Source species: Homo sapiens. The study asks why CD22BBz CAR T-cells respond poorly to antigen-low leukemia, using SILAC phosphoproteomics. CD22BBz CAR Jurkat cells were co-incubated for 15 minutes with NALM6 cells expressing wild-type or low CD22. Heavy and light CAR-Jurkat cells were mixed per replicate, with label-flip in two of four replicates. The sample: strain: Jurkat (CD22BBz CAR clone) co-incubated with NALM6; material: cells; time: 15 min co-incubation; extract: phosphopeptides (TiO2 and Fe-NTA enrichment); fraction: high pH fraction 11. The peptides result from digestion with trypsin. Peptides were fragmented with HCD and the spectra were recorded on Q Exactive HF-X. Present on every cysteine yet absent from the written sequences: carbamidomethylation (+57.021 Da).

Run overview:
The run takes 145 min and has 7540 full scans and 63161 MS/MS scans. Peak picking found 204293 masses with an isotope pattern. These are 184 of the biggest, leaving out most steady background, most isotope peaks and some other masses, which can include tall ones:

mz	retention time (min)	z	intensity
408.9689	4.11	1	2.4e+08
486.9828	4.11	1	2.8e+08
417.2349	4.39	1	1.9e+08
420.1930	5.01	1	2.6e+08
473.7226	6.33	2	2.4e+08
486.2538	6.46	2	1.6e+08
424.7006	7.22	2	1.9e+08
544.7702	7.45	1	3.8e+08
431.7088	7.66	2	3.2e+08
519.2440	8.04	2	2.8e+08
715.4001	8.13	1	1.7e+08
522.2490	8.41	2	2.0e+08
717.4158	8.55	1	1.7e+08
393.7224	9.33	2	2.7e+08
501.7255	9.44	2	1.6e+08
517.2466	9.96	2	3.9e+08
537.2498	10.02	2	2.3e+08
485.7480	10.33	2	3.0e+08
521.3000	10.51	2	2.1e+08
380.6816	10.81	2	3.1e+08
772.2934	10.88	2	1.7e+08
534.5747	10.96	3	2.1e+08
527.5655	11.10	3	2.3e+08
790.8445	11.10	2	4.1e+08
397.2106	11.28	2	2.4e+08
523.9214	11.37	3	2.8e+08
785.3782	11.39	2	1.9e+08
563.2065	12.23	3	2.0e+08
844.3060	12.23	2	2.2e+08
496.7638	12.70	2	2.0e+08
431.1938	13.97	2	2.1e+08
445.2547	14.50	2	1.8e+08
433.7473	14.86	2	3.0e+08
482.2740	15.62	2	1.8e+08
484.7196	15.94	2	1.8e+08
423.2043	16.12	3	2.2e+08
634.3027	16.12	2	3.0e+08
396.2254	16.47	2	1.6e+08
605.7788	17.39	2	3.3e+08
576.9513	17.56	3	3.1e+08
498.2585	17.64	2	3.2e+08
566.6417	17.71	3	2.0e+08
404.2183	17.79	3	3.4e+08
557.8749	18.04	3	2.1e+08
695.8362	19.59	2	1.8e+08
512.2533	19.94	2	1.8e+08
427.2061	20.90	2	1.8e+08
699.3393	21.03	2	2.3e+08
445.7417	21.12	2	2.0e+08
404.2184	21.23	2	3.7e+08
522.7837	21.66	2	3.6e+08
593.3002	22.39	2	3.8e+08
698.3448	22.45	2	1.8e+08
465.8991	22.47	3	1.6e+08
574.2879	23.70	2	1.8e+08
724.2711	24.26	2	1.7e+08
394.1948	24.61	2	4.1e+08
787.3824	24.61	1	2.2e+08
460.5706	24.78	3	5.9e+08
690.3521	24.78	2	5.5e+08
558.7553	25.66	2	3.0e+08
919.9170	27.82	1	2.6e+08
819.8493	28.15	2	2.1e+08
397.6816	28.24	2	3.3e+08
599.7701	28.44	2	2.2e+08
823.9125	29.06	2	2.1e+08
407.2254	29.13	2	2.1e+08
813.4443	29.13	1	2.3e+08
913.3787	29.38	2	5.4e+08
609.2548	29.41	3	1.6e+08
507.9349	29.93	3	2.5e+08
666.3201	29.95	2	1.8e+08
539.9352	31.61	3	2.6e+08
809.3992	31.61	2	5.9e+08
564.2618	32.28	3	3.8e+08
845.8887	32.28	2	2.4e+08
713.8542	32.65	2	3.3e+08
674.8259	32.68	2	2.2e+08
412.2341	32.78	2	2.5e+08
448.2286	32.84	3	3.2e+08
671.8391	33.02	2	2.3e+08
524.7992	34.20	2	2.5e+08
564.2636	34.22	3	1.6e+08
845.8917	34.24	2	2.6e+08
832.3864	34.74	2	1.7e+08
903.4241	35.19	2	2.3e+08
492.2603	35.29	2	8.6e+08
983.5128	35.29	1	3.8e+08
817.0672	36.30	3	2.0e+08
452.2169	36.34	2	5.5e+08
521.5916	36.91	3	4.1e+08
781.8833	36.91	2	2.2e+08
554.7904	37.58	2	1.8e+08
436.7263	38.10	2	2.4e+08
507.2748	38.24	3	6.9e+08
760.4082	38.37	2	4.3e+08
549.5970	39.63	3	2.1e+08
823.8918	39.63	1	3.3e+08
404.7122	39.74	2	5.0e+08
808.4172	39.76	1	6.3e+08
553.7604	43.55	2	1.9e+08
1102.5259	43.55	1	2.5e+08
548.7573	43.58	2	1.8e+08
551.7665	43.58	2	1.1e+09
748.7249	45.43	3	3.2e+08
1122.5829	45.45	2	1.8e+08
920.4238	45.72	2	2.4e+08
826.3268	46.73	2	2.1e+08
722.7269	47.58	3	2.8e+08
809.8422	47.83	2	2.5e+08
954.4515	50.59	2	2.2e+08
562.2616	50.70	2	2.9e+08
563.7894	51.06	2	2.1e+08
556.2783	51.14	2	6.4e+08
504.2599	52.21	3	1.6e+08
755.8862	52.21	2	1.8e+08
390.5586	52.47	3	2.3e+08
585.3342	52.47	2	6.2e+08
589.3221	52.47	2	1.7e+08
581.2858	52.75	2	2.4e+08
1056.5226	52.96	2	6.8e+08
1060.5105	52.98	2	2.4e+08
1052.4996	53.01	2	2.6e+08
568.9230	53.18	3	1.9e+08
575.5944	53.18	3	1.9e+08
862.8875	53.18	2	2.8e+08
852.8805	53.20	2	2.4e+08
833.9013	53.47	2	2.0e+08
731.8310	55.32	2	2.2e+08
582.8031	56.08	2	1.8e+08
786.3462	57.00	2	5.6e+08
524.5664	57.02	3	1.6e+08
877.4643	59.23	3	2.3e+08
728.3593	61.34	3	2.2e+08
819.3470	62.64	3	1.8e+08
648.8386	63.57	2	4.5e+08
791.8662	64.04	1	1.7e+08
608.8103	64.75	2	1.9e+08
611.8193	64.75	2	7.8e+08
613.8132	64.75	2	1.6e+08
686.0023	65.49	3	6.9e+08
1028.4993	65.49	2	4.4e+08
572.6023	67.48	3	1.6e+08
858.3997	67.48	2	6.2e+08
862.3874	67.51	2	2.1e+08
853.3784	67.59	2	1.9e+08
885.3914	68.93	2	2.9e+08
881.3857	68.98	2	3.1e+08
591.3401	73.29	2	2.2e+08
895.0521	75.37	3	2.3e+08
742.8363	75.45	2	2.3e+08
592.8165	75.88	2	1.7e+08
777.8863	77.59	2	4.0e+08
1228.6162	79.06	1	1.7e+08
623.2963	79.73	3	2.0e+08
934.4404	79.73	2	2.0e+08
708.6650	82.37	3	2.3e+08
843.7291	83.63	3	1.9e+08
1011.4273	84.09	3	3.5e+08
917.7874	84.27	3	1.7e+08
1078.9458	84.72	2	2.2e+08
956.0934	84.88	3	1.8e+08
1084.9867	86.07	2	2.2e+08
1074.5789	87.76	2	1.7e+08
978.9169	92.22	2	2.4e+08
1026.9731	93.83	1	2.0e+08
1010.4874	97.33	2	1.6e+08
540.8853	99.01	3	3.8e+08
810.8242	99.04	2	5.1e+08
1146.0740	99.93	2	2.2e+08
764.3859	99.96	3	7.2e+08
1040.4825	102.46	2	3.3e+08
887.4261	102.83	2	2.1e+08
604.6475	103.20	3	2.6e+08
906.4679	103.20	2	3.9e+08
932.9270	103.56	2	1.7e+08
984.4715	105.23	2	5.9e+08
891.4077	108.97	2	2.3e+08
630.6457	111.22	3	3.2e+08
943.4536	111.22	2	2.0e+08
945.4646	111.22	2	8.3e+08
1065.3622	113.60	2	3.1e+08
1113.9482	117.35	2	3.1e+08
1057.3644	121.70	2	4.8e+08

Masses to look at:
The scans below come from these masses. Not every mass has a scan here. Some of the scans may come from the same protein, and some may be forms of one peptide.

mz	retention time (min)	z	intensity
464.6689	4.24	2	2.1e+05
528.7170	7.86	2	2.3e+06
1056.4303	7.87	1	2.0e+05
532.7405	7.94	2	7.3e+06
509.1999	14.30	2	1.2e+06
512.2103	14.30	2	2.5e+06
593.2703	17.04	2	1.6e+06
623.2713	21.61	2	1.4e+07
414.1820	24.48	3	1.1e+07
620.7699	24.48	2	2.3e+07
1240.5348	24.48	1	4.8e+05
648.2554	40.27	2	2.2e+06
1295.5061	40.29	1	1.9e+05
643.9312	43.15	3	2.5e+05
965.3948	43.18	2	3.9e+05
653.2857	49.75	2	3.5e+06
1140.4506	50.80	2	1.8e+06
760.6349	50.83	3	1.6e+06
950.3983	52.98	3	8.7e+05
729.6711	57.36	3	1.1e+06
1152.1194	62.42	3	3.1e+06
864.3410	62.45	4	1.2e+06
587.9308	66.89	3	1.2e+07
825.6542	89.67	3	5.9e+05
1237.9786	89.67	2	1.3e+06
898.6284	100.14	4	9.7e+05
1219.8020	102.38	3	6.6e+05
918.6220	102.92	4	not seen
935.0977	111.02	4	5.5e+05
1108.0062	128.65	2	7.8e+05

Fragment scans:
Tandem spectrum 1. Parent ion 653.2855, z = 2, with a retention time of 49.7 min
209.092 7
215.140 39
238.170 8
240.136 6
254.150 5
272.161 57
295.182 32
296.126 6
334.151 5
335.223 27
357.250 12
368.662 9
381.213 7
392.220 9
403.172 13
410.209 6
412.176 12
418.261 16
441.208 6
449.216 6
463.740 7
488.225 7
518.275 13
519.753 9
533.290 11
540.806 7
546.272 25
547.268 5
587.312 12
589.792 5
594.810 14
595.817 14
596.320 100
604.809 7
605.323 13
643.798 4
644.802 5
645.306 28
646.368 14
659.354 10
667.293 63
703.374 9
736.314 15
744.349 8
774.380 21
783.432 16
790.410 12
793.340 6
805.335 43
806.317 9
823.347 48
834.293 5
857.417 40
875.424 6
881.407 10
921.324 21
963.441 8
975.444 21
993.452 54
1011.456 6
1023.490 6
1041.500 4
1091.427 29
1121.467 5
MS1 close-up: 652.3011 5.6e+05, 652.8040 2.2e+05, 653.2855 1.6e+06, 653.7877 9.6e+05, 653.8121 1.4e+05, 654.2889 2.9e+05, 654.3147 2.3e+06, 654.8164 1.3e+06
Assignment: TLGLSS(ph)PCDNR(+6) [almost certain]
Peak assignments:
y2 295.182
y3 410.209
y5 667.293
y5²⁺ 334.151
y6 834.293
y7 921.324
y9 1091.427
b2 215.140
b3 272.161
y6-H3PO4²⁺ 368.662
y7-H3PO4 823.347
y7-H3PO4²⁺ 412.176
y9-H3PO4 993.452
b3-H2O 254.150

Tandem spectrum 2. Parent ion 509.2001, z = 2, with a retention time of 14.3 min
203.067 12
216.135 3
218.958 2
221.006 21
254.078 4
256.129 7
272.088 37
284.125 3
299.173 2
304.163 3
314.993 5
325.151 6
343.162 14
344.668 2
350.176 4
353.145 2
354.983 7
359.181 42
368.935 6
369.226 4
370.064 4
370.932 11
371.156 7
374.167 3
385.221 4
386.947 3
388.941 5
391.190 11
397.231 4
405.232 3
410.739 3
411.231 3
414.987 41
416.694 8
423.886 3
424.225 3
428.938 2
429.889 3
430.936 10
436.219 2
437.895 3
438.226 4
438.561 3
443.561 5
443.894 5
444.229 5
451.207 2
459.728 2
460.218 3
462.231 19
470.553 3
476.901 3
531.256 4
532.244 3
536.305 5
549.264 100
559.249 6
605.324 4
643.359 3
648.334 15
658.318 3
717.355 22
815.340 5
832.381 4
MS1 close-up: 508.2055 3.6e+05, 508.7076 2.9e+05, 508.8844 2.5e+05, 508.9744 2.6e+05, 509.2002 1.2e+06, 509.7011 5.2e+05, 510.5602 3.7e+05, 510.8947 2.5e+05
Assignment: SDS(ph)VSASER [almost certain]
Peak assignments:
y2 304.163
y3 391.190
y4 462.231
y5 549.264
y6 648.334
y7 815.340
b2 203.067
b3 370.064
y3-NH3 374.167
y5-H2O 531.256
y5-NH3 532.244
y7-H3PO4 717.355
y7-H3PO4²⁺ 359.181
y8-H3PO4 832.381
y8-H3PO4²⁺ 416.694
b3-H3PO4 272.088
b4-H3PO4 371.156
parent-H3PO4²⁺ 460.218

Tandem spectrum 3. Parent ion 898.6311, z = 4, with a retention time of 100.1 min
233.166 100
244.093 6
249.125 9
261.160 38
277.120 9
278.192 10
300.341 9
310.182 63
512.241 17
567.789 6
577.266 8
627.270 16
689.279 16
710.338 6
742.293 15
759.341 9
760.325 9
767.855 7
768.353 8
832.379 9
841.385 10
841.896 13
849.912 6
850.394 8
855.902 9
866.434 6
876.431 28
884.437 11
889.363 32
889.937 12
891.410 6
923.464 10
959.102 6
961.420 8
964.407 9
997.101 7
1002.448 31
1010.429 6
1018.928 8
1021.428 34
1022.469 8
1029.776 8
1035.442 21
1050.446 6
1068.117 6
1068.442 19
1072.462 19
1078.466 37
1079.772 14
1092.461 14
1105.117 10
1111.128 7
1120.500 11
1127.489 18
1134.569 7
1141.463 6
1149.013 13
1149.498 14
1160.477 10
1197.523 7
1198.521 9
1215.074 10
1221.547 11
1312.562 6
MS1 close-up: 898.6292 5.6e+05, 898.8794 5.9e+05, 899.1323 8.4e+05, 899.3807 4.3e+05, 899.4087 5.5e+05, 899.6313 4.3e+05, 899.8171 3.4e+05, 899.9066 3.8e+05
Assignment: LFEDDDSNEK(+4)LFDEEEDS(ph)SEK(+4)LFDDSDER(+6) [more likely than not]; LFEDDDSNEK(+4)LFDEEEDSS(ph)EK(+4)LFDDSDER(+6) [less likely]
These differ only in where the modification sits.
Peak assignments (best match):
y2 310.182
y4 512.241
y5 627.270
y6 742.293
y7 889.363
y8 1002.448
y9 1134.569
y9²⁺ 567.789
y18²⁺ 1141.463
y26³⁺ 1068.117
y27³⁺ 1111.128
b2 261.160
b10 1197.523
y12-H3PO4²⁺ 710.338
y13-H3PO4²⁺ 767.855
y14-H3PO4²⁺ 832.379
y16-H3PO4²⁺ 961.420
y17-H3PO4²⁺ 1018.928
y18-H3PO4²⁺ 1092.461
y19-H3PO4²⁺ 1149.013
y20-H3PO4²⁺ 1215.074
a2 233.166
int NE 244.093
int FE-CO 249.125
int FE 277.120
y13-H3PO4²⁺ 13C 768.353
y26³⁺ 13C 1068.442
b10 13C 1198.521

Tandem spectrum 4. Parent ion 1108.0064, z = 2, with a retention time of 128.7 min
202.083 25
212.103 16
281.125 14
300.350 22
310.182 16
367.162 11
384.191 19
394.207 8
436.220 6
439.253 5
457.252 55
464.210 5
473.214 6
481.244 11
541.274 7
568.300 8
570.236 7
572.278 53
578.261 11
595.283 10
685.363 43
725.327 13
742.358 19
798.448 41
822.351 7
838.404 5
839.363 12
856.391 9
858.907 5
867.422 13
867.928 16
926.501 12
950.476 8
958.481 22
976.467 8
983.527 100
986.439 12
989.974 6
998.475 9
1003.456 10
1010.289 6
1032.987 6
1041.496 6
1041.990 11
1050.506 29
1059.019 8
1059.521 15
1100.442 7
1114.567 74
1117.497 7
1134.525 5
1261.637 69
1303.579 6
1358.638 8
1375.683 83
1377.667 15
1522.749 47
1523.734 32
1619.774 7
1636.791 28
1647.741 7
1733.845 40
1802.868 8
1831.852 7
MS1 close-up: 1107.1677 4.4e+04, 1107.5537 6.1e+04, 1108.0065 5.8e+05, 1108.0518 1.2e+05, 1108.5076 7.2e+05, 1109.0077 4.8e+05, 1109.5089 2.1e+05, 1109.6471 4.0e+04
Assignment: SNIS(ph)PNFNFMGQLLDFER(+6) [almost certain]
Peak assignments:
y2 310.182
y3 457.252
y4 572.278
y5 685.363
y6 798.448
y7 926.501
y8 983.527
y9 1114.567
y10 1261.637
y11 1375.683
y12 1522.749
y13 1636.791
y14 1733.845
y14²⁺ 867.422
b2 202.083
y13-NH3 1619.774
y14-NH3²⁺ 858.907
y15-H3PO4 1802.868
y16-H3PO4²⁺ 958.481
b4-H3PO4 384.191
b5-H3PO4 481.244
b6-H3PO4 595.283
b7-H3PO4 742.358
b8-H3PO4 856.391
b9-H3PO4 1003.456
parent-H3PO4²⁺ 1059.019
int PN 212.103
int PNFN 473.214
y14²⁺ 13C 867.928
parent-H3PO4²⁺ 13C 1059.521

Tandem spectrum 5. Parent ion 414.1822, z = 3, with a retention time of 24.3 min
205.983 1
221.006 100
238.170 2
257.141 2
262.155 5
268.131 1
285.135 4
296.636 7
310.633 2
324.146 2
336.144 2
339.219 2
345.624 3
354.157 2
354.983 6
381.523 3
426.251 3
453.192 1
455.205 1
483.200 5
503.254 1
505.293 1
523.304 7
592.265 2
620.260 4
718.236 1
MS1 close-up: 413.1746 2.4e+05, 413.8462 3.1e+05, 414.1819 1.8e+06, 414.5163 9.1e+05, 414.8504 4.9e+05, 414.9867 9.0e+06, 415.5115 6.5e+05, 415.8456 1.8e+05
Assignment: HFS(ph)EHPSTSK(+4) [almost certain]
Peak assignments:
y2 238.170
y3 339.219
y4 426.251
y5 523.304
y5²⁺ 262.155
b2 285.135
b5 718.236
y5-H2O 505.293
y9-H3PO4²⁺ 503.254
b3-H3PO4 354.157
b4-H3PO4 483.200
b5-H3PO4 620.260
b5-H3PO4²⁺ 310.633
a2 257.141
parent-H3PO4³⁺ 381.523

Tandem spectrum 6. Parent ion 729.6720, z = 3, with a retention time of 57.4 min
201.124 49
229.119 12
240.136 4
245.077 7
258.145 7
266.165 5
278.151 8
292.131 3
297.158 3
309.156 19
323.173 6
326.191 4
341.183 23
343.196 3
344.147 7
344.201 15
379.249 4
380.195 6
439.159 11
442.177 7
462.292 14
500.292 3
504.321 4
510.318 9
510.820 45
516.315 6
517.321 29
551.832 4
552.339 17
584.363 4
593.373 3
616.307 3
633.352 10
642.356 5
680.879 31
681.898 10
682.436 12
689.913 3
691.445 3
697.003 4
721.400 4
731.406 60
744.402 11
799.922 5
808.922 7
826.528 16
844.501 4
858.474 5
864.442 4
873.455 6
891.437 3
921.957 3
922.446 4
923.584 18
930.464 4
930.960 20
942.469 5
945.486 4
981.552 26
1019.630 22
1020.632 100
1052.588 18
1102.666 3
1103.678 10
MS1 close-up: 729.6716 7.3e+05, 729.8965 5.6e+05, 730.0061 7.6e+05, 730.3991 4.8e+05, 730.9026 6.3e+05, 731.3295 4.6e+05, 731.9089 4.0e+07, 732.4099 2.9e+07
Assignment: DLDEEGS(ph)EK(+4)ELHENVLDK(+4) [highly likely]
Peak assignments:
y2 266.165
y3 379.249
y6 721.400
y7 858.474
y15²⁺ 922.446
b2 229.119
b3 344.147
y13-H3PO4²⁺ 744.402
y14-H3PO4²⁺ 808.922
y15-H3PO4²⁺ 873.455
y16-H3PO4²⁺ 930.960
a2 201.124
parent-H3PO4³⁺ 697.003

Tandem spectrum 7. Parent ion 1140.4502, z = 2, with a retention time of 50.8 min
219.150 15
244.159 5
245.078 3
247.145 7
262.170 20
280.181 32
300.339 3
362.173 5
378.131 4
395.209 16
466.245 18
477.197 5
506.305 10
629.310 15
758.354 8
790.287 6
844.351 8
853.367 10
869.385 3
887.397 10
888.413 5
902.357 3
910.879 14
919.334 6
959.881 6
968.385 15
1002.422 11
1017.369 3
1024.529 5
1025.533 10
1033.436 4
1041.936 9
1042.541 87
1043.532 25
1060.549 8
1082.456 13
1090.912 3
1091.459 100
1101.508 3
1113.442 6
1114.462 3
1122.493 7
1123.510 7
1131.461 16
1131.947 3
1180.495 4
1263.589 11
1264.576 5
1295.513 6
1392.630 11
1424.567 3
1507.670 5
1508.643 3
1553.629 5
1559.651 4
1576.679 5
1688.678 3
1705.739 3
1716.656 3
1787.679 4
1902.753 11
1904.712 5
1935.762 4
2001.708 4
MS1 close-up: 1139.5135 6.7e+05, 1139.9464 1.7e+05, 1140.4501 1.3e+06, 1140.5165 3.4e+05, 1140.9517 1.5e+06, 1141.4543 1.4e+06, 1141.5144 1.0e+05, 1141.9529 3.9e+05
Assignment: VFDDES(ph)DEK(+4)EDEEYADEK(+4) [almost certain]
Peak assignments:
y2 280.181
y3 395.209
y4 466.245
y5 629.310
y6 758.354
y7 887.397
y8 1002.422
y9 1131.461
y10 1263.589
y11 1392.630
y12 1507.670
y14²⁺ 902.357
y16²⁺ 1017.369
y17²⁺ 1090.912
b2 247.145
b3 362.173
b4 477.197
y2-H2O 262.170
y7-H2O 869.385
y13-H3PO4 1576.679
y14-H3PO4 1705.739
y14-H3PO4²⁺ 853.367
y15-H3PO4²⁺ 910.879
y16-H3PO4 1935.762
y16-H3PO4²⁺ 968.385
y17-H3PO4²⁺ 1041.936
b7-H3PO4 790.287
b8-H3PO4 919.334
b10-H3PO4 1180.495
b11-H3PO4 1295.513
b12-H3PO4 1424.567
b13-H3PO4 1553.629
b14-H3PO4 1716.656
b16-H3PO4 1902.753
a2 219.150
parent-H3PO4²⁺ 1091.459
parent-NH3²⁺ 1131.947
int DE 245.078
int FDD 378.131

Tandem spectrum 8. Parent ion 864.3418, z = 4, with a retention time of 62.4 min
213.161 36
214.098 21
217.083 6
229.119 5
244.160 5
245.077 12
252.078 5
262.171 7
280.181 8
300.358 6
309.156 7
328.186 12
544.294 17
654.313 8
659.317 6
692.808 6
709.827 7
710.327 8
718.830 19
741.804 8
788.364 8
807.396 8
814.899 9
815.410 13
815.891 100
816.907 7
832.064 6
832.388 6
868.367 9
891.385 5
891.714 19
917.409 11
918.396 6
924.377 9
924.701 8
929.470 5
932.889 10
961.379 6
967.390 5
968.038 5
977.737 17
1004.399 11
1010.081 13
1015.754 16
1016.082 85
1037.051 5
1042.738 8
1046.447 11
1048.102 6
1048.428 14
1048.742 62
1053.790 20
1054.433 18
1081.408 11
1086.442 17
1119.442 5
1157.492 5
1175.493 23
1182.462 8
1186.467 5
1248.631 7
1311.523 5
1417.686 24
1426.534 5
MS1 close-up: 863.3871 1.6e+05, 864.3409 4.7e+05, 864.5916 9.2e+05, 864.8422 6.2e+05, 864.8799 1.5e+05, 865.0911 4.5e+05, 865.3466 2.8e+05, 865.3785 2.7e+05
Assignment: VLDEEGS(ph)ER(+6)EFDEDS(ph)DEK(+4)EEEEDTYEK(+4) [almost certain]
Peak assignments:
y2 280.181
y4 544.294
y5 659.317
y6 788.364
y7 917.409
y8 1046.447
y9 1175.493
y10²⁺ 654.313
y11²⁺ 718.830
y25³⁺ 1081.408
b2 213.161
b3 328.186
y2-H2O 262.171
y9-H2O 1157.492
y11-H2O²⁺ 709.827
y11-NH3²⁺ 710.327
y14-H3PO4²⁺ 868.367
y15-H3PO4²⁺ 932.889
y22-NH3²⁺ 1426.534

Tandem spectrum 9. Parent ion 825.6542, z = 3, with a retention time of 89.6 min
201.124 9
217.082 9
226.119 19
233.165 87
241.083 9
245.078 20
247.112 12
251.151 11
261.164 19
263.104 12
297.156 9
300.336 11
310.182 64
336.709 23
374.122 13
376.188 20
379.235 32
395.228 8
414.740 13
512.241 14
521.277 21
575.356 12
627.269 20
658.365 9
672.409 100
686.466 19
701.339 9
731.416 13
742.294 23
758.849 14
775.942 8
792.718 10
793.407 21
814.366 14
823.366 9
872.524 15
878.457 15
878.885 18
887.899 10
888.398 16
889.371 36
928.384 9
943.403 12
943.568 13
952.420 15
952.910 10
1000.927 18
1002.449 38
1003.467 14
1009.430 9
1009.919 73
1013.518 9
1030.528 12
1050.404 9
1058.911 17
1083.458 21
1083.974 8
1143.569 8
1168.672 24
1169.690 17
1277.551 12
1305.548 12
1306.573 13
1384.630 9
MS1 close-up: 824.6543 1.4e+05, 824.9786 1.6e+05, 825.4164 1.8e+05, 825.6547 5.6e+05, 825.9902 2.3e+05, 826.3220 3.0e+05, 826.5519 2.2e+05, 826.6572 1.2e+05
Assignment: LFDEEEDS(ph)S(ph)EK(+4)LFDDSDER(+6) [highly likely]
Peak assignments:
y2 310.182
y4 512.241
y5 627.269
y6 742.294
y7 889.371
y8 1002.449
b2 261.164
b3 376.188
y17-H3PO4²⁺ 1058.911
a2 233.165
int DEE 374.122

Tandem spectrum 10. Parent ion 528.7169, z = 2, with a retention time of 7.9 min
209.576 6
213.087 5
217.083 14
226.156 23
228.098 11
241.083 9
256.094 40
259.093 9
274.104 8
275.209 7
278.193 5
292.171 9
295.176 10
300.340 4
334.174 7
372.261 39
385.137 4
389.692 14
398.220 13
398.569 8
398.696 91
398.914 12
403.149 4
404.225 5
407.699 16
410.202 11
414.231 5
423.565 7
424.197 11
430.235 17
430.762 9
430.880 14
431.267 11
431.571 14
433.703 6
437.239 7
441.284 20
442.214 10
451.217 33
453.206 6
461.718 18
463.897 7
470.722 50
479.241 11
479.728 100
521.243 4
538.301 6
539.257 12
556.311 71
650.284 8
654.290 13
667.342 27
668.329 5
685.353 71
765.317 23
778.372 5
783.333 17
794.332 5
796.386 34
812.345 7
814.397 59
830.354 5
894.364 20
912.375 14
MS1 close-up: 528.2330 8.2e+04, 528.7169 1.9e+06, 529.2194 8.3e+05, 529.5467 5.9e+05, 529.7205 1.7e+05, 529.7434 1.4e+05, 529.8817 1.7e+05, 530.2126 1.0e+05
Assignment: GSEEDS(ph)PKK [almost certain]
Peak assignments:
y2 275.209
y3 372.261
y4 539.257
y5 654.290
y6 783.333
y7 912.375
b3 274.104
b4 403.149
y4-H3PO4 441.284
y5-H3PO4 556.311
y6-H3PO4 685.353
y6-H2O 765.317
y7-H3PO4 814.397
y7-H2O 894.364
y7-H3PO4²⁺ 407.699
y8-H3PO4²⁺ 451.217
b3-H2O 256.094
b4-H2O 385.137
b8-H3PO4 812.345
parent-H3PO4²⁺ 479.728
int SE 217.083
int PK 226.156
int EE-H2O 241.083
int EE 259.093

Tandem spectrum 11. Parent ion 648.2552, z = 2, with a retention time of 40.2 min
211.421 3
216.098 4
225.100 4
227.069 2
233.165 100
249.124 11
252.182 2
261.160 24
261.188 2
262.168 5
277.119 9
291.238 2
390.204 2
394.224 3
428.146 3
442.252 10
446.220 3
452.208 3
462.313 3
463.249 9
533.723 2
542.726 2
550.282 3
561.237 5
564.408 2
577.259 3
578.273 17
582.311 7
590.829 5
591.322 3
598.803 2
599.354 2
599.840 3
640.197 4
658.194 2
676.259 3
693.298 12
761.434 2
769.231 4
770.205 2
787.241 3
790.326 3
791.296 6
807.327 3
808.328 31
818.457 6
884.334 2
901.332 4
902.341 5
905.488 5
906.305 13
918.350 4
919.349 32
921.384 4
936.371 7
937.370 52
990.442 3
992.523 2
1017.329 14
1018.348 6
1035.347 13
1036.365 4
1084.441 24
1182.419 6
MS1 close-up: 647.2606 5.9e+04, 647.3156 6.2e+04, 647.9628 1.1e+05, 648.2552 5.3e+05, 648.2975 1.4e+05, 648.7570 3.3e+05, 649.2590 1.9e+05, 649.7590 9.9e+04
Assignment: LFEDDDS(ph)NEK(+4) [almost certain]
Peak assignments:
y3 394.224
y7 906.305
y8 1035.347
y9 1182.419
b2 261.160
b3 390.204
y2-H2O 262.168
y4-H3PO4 463.249
y5-H3PO4 578.273
y6-H3PO4 693.298
y7-H3PO4 808.328
y8-H3PO4 937.370
y8-H2O 1017.329
y9-H3PO4 1084.441
y9-H3PO4²⁺ 542.726
b8-H3PO4 918.350
a2 233.165
int FE-CO 249.124
int FE 277.119

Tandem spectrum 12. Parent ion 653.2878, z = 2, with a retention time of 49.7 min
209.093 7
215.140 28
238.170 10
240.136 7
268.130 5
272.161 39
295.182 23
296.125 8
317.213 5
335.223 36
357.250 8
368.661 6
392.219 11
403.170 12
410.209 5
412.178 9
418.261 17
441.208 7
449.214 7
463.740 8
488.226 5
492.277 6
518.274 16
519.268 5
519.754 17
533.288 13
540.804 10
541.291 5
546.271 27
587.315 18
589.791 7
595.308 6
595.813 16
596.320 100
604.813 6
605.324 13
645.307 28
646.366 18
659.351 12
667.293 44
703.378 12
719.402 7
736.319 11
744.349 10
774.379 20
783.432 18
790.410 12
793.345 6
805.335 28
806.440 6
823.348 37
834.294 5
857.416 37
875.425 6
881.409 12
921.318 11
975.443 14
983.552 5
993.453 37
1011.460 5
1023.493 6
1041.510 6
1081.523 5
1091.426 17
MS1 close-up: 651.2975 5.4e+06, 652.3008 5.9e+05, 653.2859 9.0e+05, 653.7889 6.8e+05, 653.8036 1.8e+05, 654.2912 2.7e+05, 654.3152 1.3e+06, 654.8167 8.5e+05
Same precursor as scan 1 and at about the same time. The peaks in common include that scan's b2, b3, y2, y3, y5, y6, y7 and y9.
Assignment: TLGLSS(ph)PCDNR(+6) [highly likely]
Peak assignments:
y2 295.182
y3 410.209
y5 667.293
y6 834.294
y7 921.318
y9 1091.426
b2 215.140
b3 272.161
b7 736.319
y6-H3PO4²⁺ 368.661
y7-H3PO4 823.348
y7-H3PO4²⁺ 412.178
y9-H3PO4 993.453
b6-H3PO4 541.291

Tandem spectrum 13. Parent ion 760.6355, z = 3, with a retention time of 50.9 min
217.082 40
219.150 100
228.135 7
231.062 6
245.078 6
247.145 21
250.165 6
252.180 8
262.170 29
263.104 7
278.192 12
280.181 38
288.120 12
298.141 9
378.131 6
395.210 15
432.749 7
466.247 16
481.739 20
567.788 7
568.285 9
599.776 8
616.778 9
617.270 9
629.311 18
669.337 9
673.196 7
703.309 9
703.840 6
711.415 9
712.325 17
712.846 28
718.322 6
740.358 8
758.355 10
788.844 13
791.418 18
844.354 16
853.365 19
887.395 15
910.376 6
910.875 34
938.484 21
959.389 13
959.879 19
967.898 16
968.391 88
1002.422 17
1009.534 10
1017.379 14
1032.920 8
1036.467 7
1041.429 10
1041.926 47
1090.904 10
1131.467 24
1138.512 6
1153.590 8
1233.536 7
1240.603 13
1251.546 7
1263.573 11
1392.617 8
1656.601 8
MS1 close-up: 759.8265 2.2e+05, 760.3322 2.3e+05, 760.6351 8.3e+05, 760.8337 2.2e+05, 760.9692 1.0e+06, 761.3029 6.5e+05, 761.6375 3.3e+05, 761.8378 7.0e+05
Same neutral mass as scan 7, at another charge and at about the same time. The peaks in common include that scan's y6, y7, y8, y9, y10, y11, y16²⁺ and y17²⁺.
Assignment: VFDDES(ph)DEK(+4)EDEEYADEK(+4) [almost certain]
Peak assignments:
y2 280.181
y3 395.210
y4 466.247
y5 629.311
y6 758.355
y7 887.395
y8 1002.422
y9 1131.467
y10 1263.573
y11 1392.617
y16²⁺ 1017.379
y17²⁺ 1090.904
b2 247.145
y2-H2O 262.170
y13-H3PO4²⁺ 788.844
y14-H3PO4²⁺ 853.365
y15-H3PO4²⁺ 910.875
y16-H3PO4²⁺ 968.391
y17-H3PO4²⁺ 1041.926
a2 219.150
int DE-CO 217.082
int DD 231.062
int DE 245.078
int FD 263.104
int FDD 378.131

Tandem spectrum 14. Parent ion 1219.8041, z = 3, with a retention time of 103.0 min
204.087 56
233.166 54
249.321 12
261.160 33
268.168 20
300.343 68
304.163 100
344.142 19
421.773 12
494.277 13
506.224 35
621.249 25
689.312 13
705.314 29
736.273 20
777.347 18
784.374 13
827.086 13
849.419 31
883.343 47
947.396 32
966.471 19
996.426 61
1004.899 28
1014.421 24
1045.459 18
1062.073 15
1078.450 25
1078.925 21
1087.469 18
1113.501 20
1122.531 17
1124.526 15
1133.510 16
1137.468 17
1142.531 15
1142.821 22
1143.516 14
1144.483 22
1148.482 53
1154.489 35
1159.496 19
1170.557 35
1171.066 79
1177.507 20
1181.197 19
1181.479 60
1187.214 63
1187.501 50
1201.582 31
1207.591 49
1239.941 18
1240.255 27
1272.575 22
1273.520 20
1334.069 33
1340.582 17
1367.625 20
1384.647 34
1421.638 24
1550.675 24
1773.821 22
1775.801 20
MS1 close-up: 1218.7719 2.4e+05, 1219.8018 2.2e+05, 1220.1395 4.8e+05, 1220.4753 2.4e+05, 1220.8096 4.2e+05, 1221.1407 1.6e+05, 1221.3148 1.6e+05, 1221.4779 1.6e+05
Assignment: LFEDDDS(ph)NEKLFDEEEDS(ph)SEKLFDDSDER [more likely than not]; LFEDDDS(ph)NEKLFDEEEDSS(ph)EKLFDDSDER [less likely]
These differ only in where the modification sits.
Peak assignments (best match):
y2 304.163
y4 506.224
y5 621.249
y6 736.273
y7 883.343
y8 996.426
y9 1124.526
y11 1340.582
b2 261.160
y12-H3PO4²⁺ 705.314
b13-H3PO4 1550.675
a2 233.166

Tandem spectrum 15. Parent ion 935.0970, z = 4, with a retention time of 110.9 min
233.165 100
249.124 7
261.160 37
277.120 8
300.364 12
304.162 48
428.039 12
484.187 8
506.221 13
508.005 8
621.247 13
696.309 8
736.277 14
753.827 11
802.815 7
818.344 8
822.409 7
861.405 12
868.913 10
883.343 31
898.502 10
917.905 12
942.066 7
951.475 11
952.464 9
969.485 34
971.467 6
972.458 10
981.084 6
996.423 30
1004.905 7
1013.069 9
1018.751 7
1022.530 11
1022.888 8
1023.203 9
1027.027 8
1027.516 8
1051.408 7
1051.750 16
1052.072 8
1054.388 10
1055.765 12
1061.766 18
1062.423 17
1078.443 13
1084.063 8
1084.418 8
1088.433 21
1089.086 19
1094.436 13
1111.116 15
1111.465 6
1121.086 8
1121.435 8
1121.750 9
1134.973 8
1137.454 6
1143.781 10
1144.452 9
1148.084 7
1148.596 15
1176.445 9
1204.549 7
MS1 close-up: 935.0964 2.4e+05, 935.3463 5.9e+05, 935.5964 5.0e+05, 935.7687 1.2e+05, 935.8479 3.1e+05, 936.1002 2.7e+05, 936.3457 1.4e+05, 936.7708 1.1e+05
Assignment: LFEDDDS(ph)NEKLFDEEEDS(ph)S(ph)EKLFDDSDER [more likely than not]
Peak assignments:
y2 304.162
y4 506.221
y5 621.247
y6 736.277
y7 883.343
y8 996.423
b2 261.160
y13-H3PO4²⁺ 802.815
a2 233.165

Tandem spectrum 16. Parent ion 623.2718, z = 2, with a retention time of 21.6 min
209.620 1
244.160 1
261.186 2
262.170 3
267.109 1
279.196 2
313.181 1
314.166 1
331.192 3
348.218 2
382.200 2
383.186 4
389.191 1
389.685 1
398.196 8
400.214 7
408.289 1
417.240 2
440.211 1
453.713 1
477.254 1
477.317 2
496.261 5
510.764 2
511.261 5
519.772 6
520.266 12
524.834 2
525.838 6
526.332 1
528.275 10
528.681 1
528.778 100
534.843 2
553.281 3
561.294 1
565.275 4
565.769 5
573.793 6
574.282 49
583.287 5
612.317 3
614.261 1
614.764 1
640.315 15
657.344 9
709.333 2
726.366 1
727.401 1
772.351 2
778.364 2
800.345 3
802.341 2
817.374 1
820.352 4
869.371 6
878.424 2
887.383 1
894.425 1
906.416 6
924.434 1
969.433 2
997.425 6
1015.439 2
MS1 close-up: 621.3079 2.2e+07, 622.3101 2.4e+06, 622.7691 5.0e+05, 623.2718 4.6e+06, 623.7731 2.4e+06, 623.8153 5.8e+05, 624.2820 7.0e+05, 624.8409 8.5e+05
Assignment: R(+6)GFEGSCS(ph)QK(+4) [almost certain]
Peak assignments:
y2 279.196
b4 496.261
b5 553.281
b6 640.315
b7 800.345
y2-H2O 261.186
y2-NH3 262.170
y3-H3PO4 348.218
b8-H3PO4 869.371
b9-H3PO4 997.425
a6 612.317
a7 772.351
parent-H3PO4²⁺ 574.282
parent-H2O²⁺ 614.261
parent-H2O²⁺ 13C 614.764

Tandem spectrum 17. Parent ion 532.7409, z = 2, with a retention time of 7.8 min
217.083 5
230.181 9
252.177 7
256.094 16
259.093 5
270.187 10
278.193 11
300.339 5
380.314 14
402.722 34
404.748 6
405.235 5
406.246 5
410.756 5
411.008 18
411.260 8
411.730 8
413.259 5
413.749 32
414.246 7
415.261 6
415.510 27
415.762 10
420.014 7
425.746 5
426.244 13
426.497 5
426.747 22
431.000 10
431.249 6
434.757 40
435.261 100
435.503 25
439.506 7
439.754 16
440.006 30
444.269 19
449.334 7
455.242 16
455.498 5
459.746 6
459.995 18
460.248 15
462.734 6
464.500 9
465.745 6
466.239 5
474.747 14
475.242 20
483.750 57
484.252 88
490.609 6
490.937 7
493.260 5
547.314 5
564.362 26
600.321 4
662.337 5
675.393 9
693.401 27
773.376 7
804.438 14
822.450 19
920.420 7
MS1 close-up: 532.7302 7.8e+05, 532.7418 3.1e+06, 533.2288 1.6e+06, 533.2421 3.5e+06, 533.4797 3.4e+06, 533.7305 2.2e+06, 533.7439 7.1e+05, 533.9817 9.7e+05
Compared with scan 10, the neutral mass is about 8.05 Da heavier. Moved by the same mass: that scan's y3 to 380.314, y4 to 547.314, y5 to 662.337, y7 to 920.420.
Assignment: GSEEDS(ph)PK(+4)K(+4) [almost certain]
Peak assignments:
y3 380.314
y4 547.314
y5 662.337
y7 920.420
y4-H3PO4 449.334
y5-H3PO4 564.362
y6-H3PO4 693.401
y6-H2O 773.376
y7-H3PO4 822.450
y7-H3PO4²⁺ 411.730
y8-H3PO4²⁺ 455.242
b3-H2O 256.094
parent-H3PO4²⁺ 483.750

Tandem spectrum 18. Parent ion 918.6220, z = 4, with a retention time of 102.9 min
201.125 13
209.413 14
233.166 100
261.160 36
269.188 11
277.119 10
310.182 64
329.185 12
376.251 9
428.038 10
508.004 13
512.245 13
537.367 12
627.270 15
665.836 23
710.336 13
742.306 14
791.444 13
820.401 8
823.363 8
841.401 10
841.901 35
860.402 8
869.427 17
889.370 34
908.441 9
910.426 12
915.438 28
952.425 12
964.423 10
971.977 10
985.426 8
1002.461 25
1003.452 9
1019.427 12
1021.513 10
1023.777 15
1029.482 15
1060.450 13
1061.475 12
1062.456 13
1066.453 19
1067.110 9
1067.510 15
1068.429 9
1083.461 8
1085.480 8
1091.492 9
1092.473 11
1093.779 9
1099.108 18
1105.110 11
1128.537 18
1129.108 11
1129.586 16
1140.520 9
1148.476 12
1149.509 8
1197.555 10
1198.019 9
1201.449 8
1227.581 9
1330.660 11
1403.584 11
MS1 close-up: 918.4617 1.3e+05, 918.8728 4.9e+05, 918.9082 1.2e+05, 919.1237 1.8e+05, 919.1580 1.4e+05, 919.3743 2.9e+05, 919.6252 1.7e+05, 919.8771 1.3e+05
Against scan 9, the neutral mass is about 1196.52 Da heavier. The peaks in common include scan 9's b2, y2, y4, y5, y6, y7 and y8.
Assignment: LFEDDDS(ph)NEK(+4)LFDEEEDSS(ph)EK(+4)LFDDSDER(+6) [about even]; LFEDDDS(ph)NEK(+4)LFDEEEDS(ph)SEK(+4)LFDDSDER(+6) [about even]
These differ only in where the modification sits.
Peak assignments (best match):
y2 310.182
y4 512.245
y5 627.270
y6 742.306
y7 889.370
y8 1002.461
y19²⁺ 1198.019
b2 261.160
y8-NH3 985.426
y12-H3PO4²⁺ 710.336
y18-H3PO4²⁺ 1092.473
a2 233.166

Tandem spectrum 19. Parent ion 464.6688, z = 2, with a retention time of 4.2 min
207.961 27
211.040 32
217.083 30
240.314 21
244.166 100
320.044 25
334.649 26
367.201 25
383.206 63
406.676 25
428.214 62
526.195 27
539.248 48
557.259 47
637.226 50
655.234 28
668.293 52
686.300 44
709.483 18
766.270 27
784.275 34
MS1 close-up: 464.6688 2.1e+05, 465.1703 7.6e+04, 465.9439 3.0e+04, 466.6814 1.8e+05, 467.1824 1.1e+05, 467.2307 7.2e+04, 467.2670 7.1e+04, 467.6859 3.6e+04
Relative to scan 10, this peptide measures about 128.10 Da lighter. Shifted by that mass: scan 10's y3 to 244.166 (y2 here), y5 to 526.195 (y4 here), y6 to 655.234 (y5 here), y7 to 784.275 (y6 here).
Assignment: GSEEDS(ph)PK [almost certain]
Peak assignments:
y2 244.166
y4 526.195
y5 655.234
y6 784.275
y4-H3PO4 428.214
y5-H3PO4 557.259
y5-H2O 637.226
y6-H3PO4 686.300
y6-H2O 766.270
int SE 217.083

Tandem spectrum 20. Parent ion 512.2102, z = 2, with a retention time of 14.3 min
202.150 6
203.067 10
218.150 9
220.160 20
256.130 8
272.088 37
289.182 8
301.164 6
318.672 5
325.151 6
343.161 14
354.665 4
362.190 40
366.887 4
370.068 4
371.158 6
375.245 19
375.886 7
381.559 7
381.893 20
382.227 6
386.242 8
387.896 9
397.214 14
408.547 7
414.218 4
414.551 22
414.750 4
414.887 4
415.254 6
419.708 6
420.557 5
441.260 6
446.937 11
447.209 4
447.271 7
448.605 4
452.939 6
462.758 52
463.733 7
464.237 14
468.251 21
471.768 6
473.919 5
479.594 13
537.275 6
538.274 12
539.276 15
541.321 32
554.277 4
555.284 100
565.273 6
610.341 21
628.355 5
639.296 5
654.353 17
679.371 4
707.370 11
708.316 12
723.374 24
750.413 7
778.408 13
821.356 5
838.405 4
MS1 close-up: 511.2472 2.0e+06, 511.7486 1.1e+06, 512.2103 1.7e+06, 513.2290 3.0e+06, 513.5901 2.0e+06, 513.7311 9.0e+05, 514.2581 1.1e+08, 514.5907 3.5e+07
Against scan 2, this peptide measures about 6.02 Da heavier. The peaks in common include scan 2's b2 and b3. Shifted by that mass: scan 2's y3 to 397.214, y4 to 468.251, y5 to 555.284, y6 to 654.353, y7 to 821.356.
Assignment: SDS(ph)VSASER(+6) [almost certain]
Peak assignments:
y3 397.214
y4 468.251
y5 555.284
y6 654.353
y7 821.356
b2 203.067
b3 370.068
y5-H2O 537.275
y6-H2O²⁺ 318.672
y7-H3PO4 723.374
y7-H3PO4²⁺ 362.190
y8-H3PO4 838.405
y8-H3PO4²⁺ 419.708
b3-H3PO4 272.088
b4-H3PO4 371.158

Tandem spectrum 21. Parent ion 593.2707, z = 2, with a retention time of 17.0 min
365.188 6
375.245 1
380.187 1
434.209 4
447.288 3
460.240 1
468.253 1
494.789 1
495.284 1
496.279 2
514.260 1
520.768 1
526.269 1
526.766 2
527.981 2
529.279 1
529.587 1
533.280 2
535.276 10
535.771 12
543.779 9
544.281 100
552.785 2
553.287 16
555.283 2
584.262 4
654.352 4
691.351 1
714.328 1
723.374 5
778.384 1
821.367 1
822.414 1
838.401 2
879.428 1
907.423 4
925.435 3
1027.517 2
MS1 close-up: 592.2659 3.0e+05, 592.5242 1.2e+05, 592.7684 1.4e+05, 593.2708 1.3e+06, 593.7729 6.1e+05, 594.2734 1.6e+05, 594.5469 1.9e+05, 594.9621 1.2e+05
Compared with scan 20, the neutral mass is about 162.12 Da heavier. Recurring here: scan 20's y4, y5 and y6. Shifted by that mass: scan 20's b2 to 365.188 (b3 here).
Assignment: R(+6)SDS(ph)VSASER(+6) [almost certain]
Peak assignments:
y4 468.253
y5 555.283
y6 654.352
b3 365.188
y3-NH3 380.187
y7-H3PO4 723.374
y8-H3PO4 838.401
y9-H3PO4 925.435
b4-H3PO4 434.209
b5-H3PO4 533.280
b7-H3PO4 691.351
b8-H3PO4 778.384
b9-H3PO4 907.423
parent-H3PO4²⁺ 544.281
parent-H2O²⁺ 584.262

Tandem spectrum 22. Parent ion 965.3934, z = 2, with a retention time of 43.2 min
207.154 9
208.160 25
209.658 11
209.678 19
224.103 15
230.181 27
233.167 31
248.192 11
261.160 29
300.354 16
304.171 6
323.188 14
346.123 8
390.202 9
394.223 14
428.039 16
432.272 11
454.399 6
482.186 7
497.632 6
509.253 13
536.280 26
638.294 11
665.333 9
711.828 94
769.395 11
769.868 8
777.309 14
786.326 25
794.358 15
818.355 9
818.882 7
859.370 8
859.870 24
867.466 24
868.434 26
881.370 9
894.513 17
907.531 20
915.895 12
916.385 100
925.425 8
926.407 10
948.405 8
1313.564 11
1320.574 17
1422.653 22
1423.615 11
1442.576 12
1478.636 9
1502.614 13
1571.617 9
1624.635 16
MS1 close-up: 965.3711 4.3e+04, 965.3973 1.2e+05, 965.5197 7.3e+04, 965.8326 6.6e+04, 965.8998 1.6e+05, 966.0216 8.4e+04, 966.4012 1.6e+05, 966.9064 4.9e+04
Assignment: LFEES(ph)DDK(+4)EDEDADGK(+4) [almost certain]
Peak assignments:
y2 208.160
y3 323.188
y4 394.223
y5 509.253
y6 638.294
b2 261.160
b3 390.202
y12-H3PO4 1313.564
y14-H3PO4²⁺ 786.326
y15-H3PO4²⁺ 859.870
b14-H3PO4 1624.635
a2 233.167

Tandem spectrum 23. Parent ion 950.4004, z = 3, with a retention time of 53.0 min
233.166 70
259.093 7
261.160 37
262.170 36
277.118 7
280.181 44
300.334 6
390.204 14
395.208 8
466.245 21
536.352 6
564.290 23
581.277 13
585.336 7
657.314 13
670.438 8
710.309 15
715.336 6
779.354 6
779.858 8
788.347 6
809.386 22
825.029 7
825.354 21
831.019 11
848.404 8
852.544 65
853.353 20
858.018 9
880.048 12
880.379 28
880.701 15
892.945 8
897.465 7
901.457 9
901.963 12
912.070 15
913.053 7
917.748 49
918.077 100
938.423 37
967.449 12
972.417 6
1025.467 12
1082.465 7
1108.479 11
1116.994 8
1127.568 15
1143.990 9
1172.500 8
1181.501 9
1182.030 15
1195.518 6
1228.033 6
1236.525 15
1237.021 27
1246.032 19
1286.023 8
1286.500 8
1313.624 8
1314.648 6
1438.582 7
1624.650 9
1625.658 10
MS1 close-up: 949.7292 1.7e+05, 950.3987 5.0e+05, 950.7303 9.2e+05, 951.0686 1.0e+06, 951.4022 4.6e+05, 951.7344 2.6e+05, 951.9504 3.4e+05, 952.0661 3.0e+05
Relative to scan 22, the neutral mass is about 919.41 Da heavier. Shared peaks include that scan's b2 and b3. Shifted by that mass: scan 22's y2 to 1127.568 (y10 here), y4 to 1313.624 (y12 here).
Assignment: LFEES(ph)DDK(+4)EDEDADGK(+4)EVEDADEK(+4) [almost certain]
Peak assignments:
y2 280.181
y3 395.208
y4 466.245
y5 581.277
y6 710.309
y7 809.386
y8 938.423
y10 1127.568
y10²⁺ 564.290
y12 1313.624
y12²⁺ 657.314
y14²⁺ 779.354
y17²⁺ 967.449
y19²⁺ 1082.465
b2 261.160
b3 390.204
y2-H2O 262.170
y20-H3PO4²⁺ 1116.994
y21-H3PO4²⁺ 1181.501
y22-H3PO4²⁺ 1246.032
y22-H2O²⁺ 1286.023
y22-NH3²⁺ 1286.500
b12-H3PO4 1438.582
b14-H3PO4 1624.650
b22-H3PO4²⁺ 1236.525
a2 233.166
parent-H3PO4³⁺ 917.748
int EE 259.093
int FE 277.118
y14²⁺ 13C 779.858
parent-H3PO4³⁺ 13C 918.077
b22-H3PO4²⁺ 13C 1237.021
b14-H3PO4 13C 1625.658

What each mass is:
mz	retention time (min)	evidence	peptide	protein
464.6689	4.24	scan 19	GSEEDS(ph)PK	HTATSF1
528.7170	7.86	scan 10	GSEEDS(ph)PKK	HTATSF1
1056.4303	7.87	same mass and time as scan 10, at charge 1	GSEEDS(ph)PKK	HTATSF1
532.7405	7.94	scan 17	GSEEDS(ph)PK(+4)K(+4)	HTATSF1
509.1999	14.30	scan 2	SDS(ph)VSASER	HTATSF1
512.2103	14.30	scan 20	SDS(ph)VSASER(+6)	HTATSF1
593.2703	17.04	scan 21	R(+6)SDS(ph)VSASER(+6)	HTATSF1
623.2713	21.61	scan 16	R(+6)GFEGSCS(ph)QK(+4)	HTATSF1
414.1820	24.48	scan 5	HFS(ph)EHPSTSK(+4)	HTATSF1
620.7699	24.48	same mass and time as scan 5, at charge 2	HFS(ph)EHPSTSK(+4)	HTATSF1
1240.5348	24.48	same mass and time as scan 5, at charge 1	HFS(ph)EHPSTSK(+4)	HTATSF1
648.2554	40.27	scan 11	LFEDDDS(ph)NEK(+4)	HTATSF1
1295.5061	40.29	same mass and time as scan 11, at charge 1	LFEDDDS(ph)NEK(+4)	HTATSF1
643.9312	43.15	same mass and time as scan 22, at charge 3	LFEES(ph)DDK(+4)EDEDADGK(+4)	HTATSF1
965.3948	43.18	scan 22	LFEES(ph)DDK(+4)EDEDADGK(+4)	HTATSF1
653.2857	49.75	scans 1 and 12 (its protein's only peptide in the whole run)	TLGLSS(ph)PCDNR(+6)	DUSP6 (rests on one peptide)
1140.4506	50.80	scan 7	VFDDES(ph)DEK(+4)EDEEYADEK(+4)	HTATSF1
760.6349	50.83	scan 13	VFDDES(ph)DEK(+4)EDEEYADEK(+4)	HTATSF1
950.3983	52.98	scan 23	LFEES(ph)DDK(+4)EDEDADGK(+4)EVEDADEK(+4)	HTATSF1
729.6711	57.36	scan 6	DLDEEGS(ph)EK(+4)ELHENVLDK(+4)	HTATSF1
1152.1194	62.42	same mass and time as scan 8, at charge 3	VLDEEGS(ph)ER(+6)EFDEDS(ph)DEK(+4)EEEEDTYEK(+4)	HTATSF1
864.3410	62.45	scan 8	VLDEEGS(ph)ER(+6)EFDEDS(ph)DEK(+4)EEEEDTYEK(+4)	HTATSF1
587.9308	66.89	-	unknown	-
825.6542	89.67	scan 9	LFDEEEDS(ph)S(ph)EK(+4)LFDDSDER(+6)	HTATSF1
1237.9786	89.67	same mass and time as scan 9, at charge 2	LFDEEEDS(ph)S(ph)EK(+4)LFDDSDER(+6)	HTATSF1
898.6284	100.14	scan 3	LFEDDDSNEK(+4)LFDEEEDS(ph)SEK(+4)LFDDSDER(+6) (site uncertain)	HTATSF1
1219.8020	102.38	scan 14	LFEDDDS(ph)NEKLFDEEEDS(ph)SEKLFDDSDER (site uncertain)	HTATSF1
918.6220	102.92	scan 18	LFEDDDS(ph)NEK(+4)LFDEEEDSS(ph)EK(+4)LFDDSDER(+6) (site uncertain)	HTATSF1
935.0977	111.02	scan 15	LFEDDDS(ph)NEKLFDEEEDS(ph)S(ph)EKLFDDSDER (uncertain)	HTATSF1, if the peptide is right
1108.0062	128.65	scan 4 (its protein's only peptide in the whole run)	SNIS(ph)PNFNFMGQLLDFER(+6)	DUSP6 (or a close relative) (rests on one peptide)

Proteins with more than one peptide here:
- Scans 1, 4 and 12: 2 peptides of Dual specificity protein phosphatase 6 (DUSP6, Q16828). These scans cover residues 328-356 of its 381 residues. 1 of the peptides could also come from a close relative.
- Scans 2, 3, 5, 6, 7, 8, 9, 10, 11, 13, 14, 16, 17, 18, 19, 20, 21, 22 and 23: 14 peptides of 17S U2 SnRNP complex component HTATSF1 (HTATSF1, O43719). These scans cover residues 384-393, 401-410, 474-483, 493-501, 573-590, 610-654 and 672-724 of its 755 residues. Scan 15 may belong here too.